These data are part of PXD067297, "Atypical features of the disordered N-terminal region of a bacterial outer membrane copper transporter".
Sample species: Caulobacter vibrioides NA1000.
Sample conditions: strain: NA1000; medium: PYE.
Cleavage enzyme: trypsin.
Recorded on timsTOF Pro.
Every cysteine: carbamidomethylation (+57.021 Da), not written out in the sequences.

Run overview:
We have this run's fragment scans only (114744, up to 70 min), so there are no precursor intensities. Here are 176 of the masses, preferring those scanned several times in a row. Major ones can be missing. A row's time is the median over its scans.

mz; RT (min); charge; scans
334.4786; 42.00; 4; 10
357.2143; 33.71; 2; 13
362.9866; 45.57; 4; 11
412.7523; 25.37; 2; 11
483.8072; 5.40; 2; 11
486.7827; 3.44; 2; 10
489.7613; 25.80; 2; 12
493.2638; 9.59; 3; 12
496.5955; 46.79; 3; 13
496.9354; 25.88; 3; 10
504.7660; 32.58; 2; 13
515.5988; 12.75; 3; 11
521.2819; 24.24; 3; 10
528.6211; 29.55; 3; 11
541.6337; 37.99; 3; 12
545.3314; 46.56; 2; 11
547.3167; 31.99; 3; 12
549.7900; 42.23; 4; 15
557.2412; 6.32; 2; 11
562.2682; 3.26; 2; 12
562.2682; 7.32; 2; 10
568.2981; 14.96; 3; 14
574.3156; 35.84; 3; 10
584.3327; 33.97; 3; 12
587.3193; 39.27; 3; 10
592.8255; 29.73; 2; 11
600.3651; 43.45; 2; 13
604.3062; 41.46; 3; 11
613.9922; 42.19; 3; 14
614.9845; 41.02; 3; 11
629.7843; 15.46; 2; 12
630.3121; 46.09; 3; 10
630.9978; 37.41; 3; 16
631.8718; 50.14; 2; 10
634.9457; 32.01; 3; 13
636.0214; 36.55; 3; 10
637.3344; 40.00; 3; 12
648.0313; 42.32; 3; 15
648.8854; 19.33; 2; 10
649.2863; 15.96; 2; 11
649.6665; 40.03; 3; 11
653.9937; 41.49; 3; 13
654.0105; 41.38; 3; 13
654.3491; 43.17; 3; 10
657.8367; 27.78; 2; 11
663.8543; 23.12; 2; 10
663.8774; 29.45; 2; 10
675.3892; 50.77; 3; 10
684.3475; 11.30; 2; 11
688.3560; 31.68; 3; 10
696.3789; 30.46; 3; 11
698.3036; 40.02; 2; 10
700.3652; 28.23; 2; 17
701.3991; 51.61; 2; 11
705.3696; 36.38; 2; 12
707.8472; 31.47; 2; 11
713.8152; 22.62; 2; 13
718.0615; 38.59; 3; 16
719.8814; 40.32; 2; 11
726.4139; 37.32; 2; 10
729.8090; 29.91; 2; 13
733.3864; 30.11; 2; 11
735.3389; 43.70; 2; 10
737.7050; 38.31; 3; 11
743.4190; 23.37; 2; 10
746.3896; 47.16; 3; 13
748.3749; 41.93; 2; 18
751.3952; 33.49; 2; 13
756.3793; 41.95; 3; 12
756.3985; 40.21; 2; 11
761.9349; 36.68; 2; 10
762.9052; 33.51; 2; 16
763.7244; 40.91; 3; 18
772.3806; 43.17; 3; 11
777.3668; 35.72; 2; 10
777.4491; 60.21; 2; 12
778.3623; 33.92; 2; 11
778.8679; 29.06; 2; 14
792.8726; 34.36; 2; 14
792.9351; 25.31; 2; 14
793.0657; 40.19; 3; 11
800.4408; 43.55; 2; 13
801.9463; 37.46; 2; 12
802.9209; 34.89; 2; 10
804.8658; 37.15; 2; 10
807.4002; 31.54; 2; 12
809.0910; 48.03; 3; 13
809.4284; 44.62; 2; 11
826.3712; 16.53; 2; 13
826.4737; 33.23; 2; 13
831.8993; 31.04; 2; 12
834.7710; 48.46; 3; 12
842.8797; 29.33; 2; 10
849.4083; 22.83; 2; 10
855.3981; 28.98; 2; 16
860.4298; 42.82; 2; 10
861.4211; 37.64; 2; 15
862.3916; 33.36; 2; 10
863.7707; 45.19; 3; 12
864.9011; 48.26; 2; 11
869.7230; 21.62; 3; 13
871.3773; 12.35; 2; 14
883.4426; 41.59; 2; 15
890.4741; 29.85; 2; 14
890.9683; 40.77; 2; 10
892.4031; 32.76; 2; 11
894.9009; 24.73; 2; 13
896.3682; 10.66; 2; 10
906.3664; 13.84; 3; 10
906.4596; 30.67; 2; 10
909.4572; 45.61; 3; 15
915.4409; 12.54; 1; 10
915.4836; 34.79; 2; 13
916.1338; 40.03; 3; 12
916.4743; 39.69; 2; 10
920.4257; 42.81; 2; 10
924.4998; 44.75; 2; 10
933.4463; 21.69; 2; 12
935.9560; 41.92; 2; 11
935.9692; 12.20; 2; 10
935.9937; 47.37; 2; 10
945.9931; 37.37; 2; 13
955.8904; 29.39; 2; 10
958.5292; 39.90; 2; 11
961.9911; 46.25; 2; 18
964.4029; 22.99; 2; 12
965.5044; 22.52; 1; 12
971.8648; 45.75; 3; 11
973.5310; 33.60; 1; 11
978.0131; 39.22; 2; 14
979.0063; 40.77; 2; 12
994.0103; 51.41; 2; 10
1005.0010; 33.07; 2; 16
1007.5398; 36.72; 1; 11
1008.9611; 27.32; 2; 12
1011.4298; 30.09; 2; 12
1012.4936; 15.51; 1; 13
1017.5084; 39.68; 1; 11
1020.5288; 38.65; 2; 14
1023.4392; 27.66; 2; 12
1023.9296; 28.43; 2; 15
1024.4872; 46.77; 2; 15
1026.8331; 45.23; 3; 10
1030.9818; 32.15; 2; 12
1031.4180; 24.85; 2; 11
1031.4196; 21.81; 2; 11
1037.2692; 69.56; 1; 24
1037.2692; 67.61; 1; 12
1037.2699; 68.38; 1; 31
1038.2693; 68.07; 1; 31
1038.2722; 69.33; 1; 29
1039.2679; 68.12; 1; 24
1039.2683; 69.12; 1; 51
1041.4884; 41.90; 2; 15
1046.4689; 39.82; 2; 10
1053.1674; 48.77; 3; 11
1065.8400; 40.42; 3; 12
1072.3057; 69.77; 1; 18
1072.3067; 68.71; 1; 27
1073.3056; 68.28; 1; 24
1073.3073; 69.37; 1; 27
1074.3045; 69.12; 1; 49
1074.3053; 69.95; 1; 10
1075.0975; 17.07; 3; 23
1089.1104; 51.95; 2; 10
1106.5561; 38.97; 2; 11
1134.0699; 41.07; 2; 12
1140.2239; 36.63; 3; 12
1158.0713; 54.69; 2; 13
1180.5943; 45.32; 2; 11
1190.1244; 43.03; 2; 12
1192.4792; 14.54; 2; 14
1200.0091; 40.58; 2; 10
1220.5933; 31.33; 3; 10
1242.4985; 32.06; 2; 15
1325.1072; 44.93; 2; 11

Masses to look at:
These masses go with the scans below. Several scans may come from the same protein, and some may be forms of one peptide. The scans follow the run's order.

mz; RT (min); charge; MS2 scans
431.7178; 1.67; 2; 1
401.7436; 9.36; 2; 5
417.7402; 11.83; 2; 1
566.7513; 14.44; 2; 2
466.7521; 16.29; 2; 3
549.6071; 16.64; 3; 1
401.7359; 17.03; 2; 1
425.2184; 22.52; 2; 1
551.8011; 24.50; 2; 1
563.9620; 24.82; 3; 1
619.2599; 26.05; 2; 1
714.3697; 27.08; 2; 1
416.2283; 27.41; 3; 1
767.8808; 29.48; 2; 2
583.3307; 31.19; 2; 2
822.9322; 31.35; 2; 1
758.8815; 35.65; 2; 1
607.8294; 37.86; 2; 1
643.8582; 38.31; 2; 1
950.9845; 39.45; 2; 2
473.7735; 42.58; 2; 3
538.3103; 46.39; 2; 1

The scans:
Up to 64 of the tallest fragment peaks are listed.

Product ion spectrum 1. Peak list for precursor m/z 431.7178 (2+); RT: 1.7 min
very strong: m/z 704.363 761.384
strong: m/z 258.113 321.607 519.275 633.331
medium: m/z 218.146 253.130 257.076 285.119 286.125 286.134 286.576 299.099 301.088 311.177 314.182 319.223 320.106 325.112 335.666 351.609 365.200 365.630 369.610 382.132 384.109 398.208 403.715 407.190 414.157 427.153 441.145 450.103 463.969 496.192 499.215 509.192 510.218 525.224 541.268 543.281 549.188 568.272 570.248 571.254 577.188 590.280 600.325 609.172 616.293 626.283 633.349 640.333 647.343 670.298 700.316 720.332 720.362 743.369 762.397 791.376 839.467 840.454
Candidates, best first: {"TGANSDVAK": 0.99}
Explained peaks: y2 218.15; b5-NH3 414.16; y5 519.28; y6-NH3 616.29; y6 633.33; y7 704.36; y8-H2O 743.37; y8 761.38

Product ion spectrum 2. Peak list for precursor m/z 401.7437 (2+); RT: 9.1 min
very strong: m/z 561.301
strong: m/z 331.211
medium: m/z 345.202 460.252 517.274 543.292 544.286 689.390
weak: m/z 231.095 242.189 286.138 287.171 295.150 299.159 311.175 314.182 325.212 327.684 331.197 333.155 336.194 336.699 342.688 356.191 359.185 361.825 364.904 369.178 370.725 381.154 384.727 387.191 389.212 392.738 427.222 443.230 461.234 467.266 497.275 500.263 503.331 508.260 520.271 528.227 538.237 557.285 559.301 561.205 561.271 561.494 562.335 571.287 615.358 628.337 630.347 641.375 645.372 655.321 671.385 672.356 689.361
Candidates, best first: {"LKTEGVR": 0.95}
Explained peaks: b2 242.19; y3-NH3 314.18; y3 331.21; y6-H2O++ 336.19; y6++ 345.20; TEGV internal 387.19; p-H2O++ 392.74; y4-NH3 443.23; y4 460.25; y5-H2O 543.29; y5 561.30; y6-H2O 671.39; y6 689.39

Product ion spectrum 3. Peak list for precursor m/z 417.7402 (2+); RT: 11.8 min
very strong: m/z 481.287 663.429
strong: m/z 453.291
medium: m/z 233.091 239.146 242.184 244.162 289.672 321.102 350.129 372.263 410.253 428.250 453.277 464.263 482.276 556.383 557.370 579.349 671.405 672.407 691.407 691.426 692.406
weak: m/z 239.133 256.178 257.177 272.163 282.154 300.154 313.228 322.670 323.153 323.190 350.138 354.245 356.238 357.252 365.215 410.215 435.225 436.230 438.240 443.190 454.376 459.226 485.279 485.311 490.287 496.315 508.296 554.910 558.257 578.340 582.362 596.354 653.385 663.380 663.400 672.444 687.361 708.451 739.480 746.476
Candidates, best first: {"YDALKPK": 0.90}
Explained peaks: y2 244.16; b3 350.14; y3 372.26; y5 556.38; y6-H2O 653.39; y6 671.41

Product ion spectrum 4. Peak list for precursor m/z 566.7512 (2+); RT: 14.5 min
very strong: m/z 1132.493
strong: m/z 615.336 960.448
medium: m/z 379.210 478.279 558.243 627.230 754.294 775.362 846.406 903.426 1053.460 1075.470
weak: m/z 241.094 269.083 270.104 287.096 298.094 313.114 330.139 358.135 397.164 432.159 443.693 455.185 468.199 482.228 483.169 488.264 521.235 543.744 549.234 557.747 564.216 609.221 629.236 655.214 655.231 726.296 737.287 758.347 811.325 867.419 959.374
Candidates, best first: {"GDGGACHVGFR": 0.99}
Explained peaks: b4 287.10; a5 330.14; b5 358.14; y3 379.21; CHV internal 397.16; y4 478.28; p-H2O++ 557.75; p-NH3++ 558.24; y5 615.34; a7 627.23; b7 655.23; a8 726.30; b8 754.29; y6-NH3 758.35; y6 775.36; b9 811.33; y7 846.41; y8 903.43; y9 960.45; y10 1075.47; p 1132.49

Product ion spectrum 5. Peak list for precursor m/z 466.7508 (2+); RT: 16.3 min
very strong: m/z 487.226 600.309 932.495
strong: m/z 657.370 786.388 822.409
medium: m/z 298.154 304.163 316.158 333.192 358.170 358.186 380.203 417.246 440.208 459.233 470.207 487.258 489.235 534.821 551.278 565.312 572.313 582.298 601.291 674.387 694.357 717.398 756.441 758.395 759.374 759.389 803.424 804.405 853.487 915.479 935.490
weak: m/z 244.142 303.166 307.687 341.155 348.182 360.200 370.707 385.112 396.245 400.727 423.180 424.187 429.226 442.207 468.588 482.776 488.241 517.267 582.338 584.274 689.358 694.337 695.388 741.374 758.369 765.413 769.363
Candidates, best first: {"SRNELWK": 0.95}
Explained peaks: b2 244.14; y2 333.19; b3-NH3 341.16; b3 358.19; a4 459.23; b4 487.23; a5 572.31; b5-H2O 582.30; b5 600.31; y5 689.36; a6 758.40; b6-NH3 769.36; b6 786.39; p 932.50

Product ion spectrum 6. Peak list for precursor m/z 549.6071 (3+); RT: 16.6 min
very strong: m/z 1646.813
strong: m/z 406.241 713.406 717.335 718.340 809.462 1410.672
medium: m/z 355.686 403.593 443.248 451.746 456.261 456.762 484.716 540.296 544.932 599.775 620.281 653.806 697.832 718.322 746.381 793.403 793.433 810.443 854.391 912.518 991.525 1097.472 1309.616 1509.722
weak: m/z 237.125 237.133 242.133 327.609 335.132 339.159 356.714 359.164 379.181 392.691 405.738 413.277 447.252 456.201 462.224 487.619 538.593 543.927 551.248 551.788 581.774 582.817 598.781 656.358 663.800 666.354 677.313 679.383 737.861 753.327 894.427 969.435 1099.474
Candidates, best first: {"HVTLVENHPCEGVR": 0.99}
Explained peaks: b2 237.13; y6++ 359.16; TLVE internal 443.25; y8++ 484.72; p-NH3+++ 543.93; y10++ 598.78; y5 620.28; b6 679.38; y6 717.34; y13-H2O++ 746.38; b7 793.43; y7 854.39; y9 1097.47; y11 1309.62; y12 1410.67; y13 1509.72

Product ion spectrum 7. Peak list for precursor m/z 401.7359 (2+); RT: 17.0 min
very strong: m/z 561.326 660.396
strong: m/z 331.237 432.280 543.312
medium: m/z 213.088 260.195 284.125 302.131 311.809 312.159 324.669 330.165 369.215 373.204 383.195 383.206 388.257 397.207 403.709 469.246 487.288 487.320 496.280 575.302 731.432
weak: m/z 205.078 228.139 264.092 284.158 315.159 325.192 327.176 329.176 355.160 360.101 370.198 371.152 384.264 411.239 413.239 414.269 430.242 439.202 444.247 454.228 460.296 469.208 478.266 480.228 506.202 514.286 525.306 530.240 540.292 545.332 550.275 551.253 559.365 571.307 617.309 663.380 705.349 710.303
Candidates, best first: {"AAVETALK": 0.99}
Explained peaks: y2 260.20; VET-H2O internal 312.16; VET internal 330.17; y3 331.24; y4-H2O 414.27; y4 432.28; b5-H2O 454.23; y5-H2O 543.31; y5 561.33; y6 660.40; y7 731.43

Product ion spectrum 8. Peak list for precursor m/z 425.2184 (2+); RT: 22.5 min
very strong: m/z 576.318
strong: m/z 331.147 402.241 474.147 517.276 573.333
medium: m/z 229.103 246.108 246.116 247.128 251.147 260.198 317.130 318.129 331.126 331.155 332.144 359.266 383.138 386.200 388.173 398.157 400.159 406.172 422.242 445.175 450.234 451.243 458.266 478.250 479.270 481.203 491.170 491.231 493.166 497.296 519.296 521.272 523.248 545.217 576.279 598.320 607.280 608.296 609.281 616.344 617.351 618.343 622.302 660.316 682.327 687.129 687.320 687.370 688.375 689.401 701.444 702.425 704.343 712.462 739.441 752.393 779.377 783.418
Candidates, best first: {"CLGCVIK": 0.98}
Explained peaks: y2 260.20; b3 331.15; y3 359.27; b4 491.17; y4 519.30; y5 576.32; y6 689.40

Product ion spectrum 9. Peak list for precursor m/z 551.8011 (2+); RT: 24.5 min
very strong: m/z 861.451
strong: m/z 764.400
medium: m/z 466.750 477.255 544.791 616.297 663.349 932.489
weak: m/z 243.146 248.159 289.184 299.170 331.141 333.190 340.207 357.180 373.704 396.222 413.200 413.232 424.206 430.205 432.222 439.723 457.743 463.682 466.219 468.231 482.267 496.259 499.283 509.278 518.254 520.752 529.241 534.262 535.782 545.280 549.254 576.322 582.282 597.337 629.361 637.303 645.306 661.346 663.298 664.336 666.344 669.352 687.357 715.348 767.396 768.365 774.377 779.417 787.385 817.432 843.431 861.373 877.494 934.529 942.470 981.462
Candidates, best first: {"AVAPTSVMGAAK": 0.99}
Explained peaks: y3 289.18; APTS internal 357.18; y8-H2O++ 373.70; y10-H2O++ 457.74; y10++ 466.75; y5 477.26; b6-H2O 509.28; y6 576.32; y7 663.35; y8 764.40; y9-H2O 843.43; y9 861.45; y10 932.49

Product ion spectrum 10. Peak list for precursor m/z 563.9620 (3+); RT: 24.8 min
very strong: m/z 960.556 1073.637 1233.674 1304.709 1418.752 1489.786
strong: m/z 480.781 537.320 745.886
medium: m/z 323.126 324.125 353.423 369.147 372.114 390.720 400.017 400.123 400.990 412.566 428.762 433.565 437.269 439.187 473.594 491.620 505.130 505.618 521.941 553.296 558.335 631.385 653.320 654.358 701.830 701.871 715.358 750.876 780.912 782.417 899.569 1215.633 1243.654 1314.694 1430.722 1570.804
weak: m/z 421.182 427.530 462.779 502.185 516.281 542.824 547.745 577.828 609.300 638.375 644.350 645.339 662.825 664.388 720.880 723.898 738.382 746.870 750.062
Candidates, best first: {"EAANACLSTVQTLRR": 0.99}
Explained peaks: y7++ 437.27; b5-H2O 439.19; y8++ 480.78; y9++ 537.32; y11-NH3++ 644.35; y14++ 780.91; y8 960.56; y9 1073.64; y10 1233.67; y11 1304.71; y12 1418.75; y13 1489.79

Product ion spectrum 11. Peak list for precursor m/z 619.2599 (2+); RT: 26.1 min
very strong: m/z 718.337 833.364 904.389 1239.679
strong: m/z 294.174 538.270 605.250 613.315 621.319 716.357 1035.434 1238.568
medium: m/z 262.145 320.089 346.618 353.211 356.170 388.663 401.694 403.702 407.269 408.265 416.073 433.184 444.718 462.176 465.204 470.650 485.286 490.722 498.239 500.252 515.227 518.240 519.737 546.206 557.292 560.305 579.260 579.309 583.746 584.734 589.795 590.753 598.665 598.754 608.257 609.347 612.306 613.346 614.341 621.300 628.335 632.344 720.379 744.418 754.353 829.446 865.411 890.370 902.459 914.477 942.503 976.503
Candidates, best first: {"AMMADLGDEER": 0.99}
Explained peaks: y10++ 583.75; y5 605.25; y6 718.34; y7 833.36; y8 904.39; y9 1035.43

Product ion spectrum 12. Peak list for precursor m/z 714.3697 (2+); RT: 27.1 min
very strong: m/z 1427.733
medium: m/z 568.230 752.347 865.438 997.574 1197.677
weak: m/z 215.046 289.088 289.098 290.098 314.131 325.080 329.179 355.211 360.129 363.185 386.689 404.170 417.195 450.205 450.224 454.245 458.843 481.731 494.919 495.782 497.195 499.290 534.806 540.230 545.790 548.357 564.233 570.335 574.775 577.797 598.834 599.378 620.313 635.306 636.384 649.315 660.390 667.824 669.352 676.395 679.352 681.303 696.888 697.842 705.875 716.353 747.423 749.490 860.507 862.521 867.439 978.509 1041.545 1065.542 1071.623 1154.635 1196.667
Candidates, best first: {"ACGAAHLALISTDK": 0.99}
Explained peaks: b3 289.10; b4 360.13; y3 363.19; ISTD internal 417.20; y4 450.22; y9++ 499.29; y10++ 534.81; b6 568.23; y11++ 570.34; y12++ 598.83; y6 676.40; b7 681.30; y7 747.42; b8 752.35; y8 860.51; b9 865.44; b10 978.51; y9 997.57; b11 1065.54; y12 1196.67; p 1427.73

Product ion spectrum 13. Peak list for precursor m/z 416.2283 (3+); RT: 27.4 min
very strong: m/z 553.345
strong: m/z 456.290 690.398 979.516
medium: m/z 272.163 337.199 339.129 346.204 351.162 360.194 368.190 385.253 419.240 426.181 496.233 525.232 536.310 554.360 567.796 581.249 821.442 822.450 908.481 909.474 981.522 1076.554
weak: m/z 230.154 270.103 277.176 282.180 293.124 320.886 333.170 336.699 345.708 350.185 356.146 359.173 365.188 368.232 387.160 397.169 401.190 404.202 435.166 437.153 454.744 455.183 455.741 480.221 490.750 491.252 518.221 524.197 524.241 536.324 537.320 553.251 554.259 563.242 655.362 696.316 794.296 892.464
Candidates, best first: {"LGPASMHPALPR": 0.98}
Explained peaks: y5++ 277.18; PAL internal 282.18; y6-NH3++ 337.20; y6++ 345.71; y3-NH3 368.23; y3 385.25; HPAL internal 419.24; y8++ 454.74; y4 456.29; y5-NH3 536.32; y5 553.35; y6 690.40; y7 821.44; y8 908.48; y9 979.52; y10 1076.55

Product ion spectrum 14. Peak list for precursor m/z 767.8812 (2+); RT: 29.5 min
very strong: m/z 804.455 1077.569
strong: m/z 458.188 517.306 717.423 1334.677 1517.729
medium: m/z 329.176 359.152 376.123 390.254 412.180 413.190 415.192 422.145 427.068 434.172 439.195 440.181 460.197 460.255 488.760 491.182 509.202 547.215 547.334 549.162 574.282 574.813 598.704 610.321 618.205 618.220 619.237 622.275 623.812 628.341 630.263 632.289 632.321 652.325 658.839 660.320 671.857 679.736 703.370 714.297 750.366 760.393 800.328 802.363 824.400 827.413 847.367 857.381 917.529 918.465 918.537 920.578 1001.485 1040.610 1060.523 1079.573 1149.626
Candidates, best first: {"EAAN(deam)ACLSTVQTLR": 0.95}
Explained peaks: b5-H2O 440.18; b5 458.19; y4 517.31; y10++ 574.81; b6 618.22; y11-NH3++ 623.81; y11++ 632.32; y12-H2O++ 658.84; y13++ 703.37; y6 717.42; b8-H2O 800.33; y7 804.46; y8 917.53; y9 1077.57; y12 1334.68

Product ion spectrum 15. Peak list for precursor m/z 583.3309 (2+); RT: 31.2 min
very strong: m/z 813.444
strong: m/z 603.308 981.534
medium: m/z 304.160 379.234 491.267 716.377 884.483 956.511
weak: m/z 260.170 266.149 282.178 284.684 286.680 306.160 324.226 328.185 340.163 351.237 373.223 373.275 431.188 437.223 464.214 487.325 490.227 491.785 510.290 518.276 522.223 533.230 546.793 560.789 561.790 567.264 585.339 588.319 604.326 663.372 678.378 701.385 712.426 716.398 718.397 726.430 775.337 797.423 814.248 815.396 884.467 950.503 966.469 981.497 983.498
Candidates, best first: {"LAPAPIIADER": 0.99}
Explained peaks: PAP internal 266.15; b3 282.18; y2 304.16; PII internal 324.23; PAPI internal 379.23; y4 490.23; y9++ 491.27; PIIAD internal 510.29; y10-NH3++ 518.28; y5 603.31; y6 716.40; y7 813.44; y8 884.48; y9 981.53

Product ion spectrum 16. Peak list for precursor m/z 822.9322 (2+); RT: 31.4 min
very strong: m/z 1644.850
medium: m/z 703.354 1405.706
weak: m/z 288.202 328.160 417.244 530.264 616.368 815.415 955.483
Candidates, best first: {"KGDTSGQLQDVVELR": 0.60, "another sequence or form": 0.40}
Explained peaks: y2 288.20; y3 417.24; p 1644.85

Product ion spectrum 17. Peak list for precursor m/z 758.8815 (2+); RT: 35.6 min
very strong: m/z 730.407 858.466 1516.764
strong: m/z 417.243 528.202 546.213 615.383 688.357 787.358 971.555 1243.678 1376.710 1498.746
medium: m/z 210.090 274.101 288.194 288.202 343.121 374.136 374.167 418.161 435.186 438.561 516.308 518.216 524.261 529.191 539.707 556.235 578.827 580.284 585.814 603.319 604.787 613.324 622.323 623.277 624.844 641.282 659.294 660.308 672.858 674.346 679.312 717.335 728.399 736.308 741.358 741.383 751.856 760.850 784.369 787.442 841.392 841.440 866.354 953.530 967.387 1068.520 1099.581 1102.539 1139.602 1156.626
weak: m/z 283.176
Candidates, best first: {"GDTSGQLQDVVELR": 0.99}
Explained peaks: b3 274.10; y2 288.20; b4-H2O 343.12; TSGQ internal 374.17; y3 417.24; b5 418.16; y4 516.31; a6 518.22; b6-H2O 528.20; b6-NH3 529.19; b6 546.21; y10++ 578.83; y11-H2O++ 613.32; y5 615.38; y11++ 622.32; b7-H2O 641.28; b7 659.29; y12++ 672.86; y6 730.41; b8 787.36; y7-NH3 841.44; y7 858.47; y8-H2O 953.53; y8 971.56; y10-NH3 1139.60; y10 1156.63; y11 1243.68; p 1516.76

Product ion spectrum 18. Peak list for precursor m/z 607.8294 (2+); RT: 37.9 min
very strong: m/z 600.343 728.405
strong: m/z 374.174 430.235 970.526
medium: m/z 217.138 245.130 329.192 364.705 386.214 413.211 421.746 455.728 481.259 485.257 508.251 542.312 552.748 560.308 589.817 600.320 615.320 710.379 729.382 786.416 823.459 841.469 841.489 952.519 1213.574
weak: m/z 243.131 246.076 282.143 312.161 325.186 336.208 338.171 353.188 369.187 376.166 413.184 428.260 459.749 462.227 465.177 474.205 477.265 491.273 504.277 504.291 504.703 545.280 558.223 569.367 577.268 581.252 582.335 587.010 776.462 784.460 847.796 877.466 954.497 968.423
Candidates, best first: {"MIELQGLTPGR": 0.99}
Explained peaks: a2 217.14; IE internal 243.13; b2 245.13; y3-NH3 312.16; y3 329.19; y7++ 364.71; b3 374.17; y4-NH3 413.21; y4 430.24; y10++ 542.31; y6-H2O 582.34; y6 600.34; b5 615.32; y7 728.41; y8 841.49; y9-H2O 952.52; y9 970.53

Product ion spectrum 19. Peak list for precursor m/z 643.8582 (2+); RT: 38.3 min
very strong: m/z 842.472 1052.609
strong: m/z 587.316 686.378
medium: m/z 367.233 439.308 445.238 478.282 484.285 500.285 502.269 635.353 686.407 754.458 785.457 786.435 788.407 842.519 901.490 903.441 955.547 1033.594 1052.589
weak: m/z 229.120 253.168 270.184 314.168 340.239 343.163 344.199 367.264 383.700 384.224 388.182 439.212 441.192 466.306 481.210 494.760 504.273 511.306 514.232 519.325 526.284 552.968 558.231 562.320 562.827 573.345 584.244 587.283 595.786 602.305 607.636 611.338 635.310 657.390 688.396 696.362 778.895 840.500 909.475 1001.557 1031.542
Candidates, best first: {"YAPIGVVSPLDR": 0.99}
Explained peaks: LD internal 229.12; PIGV internal 367.23; y7-H2O++ 384.22; b4 445.24; y9++ 478.28; y4 500.29; b5 502.27; y11++ 562.32; y11++ M+1 562.83; y5 587.32; p-NH3++ 635.35; y6 686.38; y7 785.46; y8 842.47; y9 955.55; y10 1052.61

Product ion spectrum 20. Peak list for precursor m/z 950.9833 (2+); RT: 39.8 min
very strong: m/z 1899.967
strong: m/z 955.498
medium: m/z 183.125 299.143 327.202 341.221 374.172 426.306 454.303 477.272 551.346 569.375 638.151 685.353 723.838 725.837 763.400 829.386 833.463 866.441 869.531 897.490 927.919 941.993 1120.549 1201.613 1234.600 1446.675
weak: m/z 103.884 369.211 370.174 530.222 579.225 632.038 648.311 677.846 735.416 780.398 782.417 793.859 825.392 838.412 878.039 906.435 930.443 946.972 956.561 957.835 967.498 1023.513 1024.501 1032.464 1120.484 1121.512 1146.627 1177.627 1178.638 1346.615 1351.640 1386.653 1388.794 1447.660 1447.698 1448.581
Candidates, best first: no confident match
Several fragments fit a peptide of similar m/z: LLNLPDNPPTAYDETVK/2 at m/z 950.49, with b3 341.22; b4 454.30; y10 1120.55; y11 1234.60; y13 1446.68

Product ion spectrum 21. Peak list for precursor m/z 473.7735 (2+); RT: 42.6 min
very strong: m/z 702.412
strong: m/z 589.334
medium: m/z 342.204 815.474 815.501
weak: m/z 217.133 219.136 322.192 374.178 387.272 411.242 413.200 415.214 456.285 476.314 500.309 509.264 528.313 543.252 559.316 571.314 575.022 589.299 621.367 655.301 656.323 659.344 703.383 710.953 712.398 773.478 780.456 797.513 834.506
Candidates, best first: {"MLLDSVLR": 0.99}
Explained peaks: LLD internal 342.20; y3 387.27; y5 589.33; b6 659.34; y6 702.41; y7 815.50

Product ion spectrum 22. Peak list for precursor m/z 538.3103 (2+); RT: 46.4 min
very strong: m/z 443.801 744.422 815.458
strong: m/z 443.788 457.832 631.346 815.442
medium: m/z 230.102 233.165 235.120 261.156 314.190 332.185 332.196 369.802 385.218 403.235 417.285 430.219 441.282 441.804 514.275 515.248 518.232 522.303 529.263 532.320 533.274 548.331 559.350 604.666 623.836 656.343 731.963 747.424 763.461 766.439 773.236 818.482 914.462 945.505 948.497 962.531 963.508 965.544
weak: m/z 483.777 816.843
Candidates, best first: {"LFALVEDLR": 0.99}
Explained peaks: a2 233.17; b2 261.16; b3-H2O 314.19; b3 332.20; y3-H2O 385.22; y3 403.24; y4-NH3 515.25; y5 631.35; y6 744.42; y7 815.46; y8-NH3 945.51; y8 962.53

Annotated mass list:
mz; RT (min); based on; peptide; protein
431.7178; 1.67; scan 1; TGANSDVAK; Molybdate-binding protein (A0A0H3C4A9)
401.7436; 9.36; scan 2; LKTEGVR; UDP-N-acetylglucosamine 4,6-dehydratase/UDP-D-quinovosamine 4-dehydrogenase (A0A0H3CEK5)
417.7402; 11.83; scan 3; YDALKPK; Molybdate-binding protein (A0A0H3C4A9)
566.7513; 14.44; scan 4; GDGGACHVGFR; hisI
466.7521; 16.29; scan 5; SRNELWK; hisI
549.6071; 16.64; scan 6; HVTLVENHPCEGVR; UDP-N-acetylglucosamine 4,6-dehydratase/UDP-D-quinovosamine 4-dehydrogenase (A0A0H3CEK5)
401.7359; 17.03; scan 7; AAVETALK; Homoserine dehydrogenase (A0A0H3C7Y3)
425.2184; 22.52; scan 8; CLGCVIK; ribH1
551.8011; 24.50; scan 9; AVAPTSVMGAAK; UDP-N-acetylglucosamine 4,6-dehydratase/UDP-D-quinovosamine 4-dehydrogenase (A0A0H3CEK5)
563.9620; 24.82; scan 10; EAANACLSTVQTLRR; ribH1
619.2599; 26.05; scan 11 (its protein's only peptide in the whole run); AMMADLGDEER; Melibiose carrier protein (A0A0H3CCC3) (rests on one peptide)
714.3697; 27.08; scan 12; ACGAAHLALISTDK; UDP-N-acetylglucosamine 4,6-dehydratase/UDP-D-quinovosamine 4-dehydrogenase (A0A0H3CEK5)
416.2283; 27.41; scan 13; LGPASMHPALPR; UDP-N-acetylglucosamine 4,6-dehydratase/UDP-D-quinovosamine 4-dehydrogenase (A0A0H3CEK5)
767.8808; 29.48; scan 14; EAAN(deam)ACLSTVQTLR; ribH1
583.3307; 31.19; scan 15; LAPAPIIADER; UDP-N-acetylglucosamine 4,6-dehydratase/UDP-D-quinovosamine 4-dehydrogenase (A0A0H3CEK5)
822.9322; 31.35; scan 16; KGDTSGQLQDVVELR (uncertain); hisI, if the peptide is right
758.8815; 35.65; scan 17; GDTSGQLQDVVELR; hisI
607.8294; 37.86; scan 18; MIELQGLTPGR; UDP-N-acetylglucosamine 4,6-dehydratase/UDP-D-quinovosamine 4-dehydrogenase (A0A0H3CEK5)
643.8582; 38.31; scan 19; YAPIGVVSPLDR; UDP-N-acetylglucosamine 4,6-dehydratase/UDP-D-quinovosamine 4-dehydrogenase (A0A0H3CEK5)
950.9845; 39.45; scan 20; unassigned; -
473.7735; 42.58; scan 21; MLLDSVLR; UDP-N-acetylglucosamine 4,6-dehydratase/UDP-D-quinovosamine 4-dehydrogenase (A0A0H3CEK5)
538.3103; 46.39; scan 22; LFALVEDLR; UDP-N-acetylglucosamine 4,6-dehydratase/UDP-D-quinovosamine 4-dehydrogenase (A0A0H3CEK5)

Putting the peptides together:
- Scans 1 and 3: 2 peptides of Molybdate-binding protein (CCNA_00331, A0A0H3C4A9). These scans cover residues 158-164 and 221-229 of its 252 residues.
- Scans 2, 6, 9, 12, 13, 15, 18, 19, 21 and 22: 10 peptides of UDP-N-acetylglucosamine 4,6-dehydratase/UDP-D-quinovosamine 4-dehydrogenase (CCNA_03316, A0A0H3CEK5). These scans cover residues 124-143, 167-178, 232-238, 371-384, 399-424, 527-537, 576-586 and 606-614 of its 627 residues.
- Scans 4, 5 and 17: 3 peptides of Phosphoribosyl-AMP cyclohydrolase (hisI, B8GZS0). These scans cover residues 69-75, 77-90 and 106-116 of its 139 residues. Scan 16 may belong here too.
- Scans 8, 10 and 14: 3 peptides of 6,7-dimethyl-8-ribityllumazine synthase 1 (ribH1, Q9A9S4). These scans cover residues 71-77 and 132-146 of its 153 residues.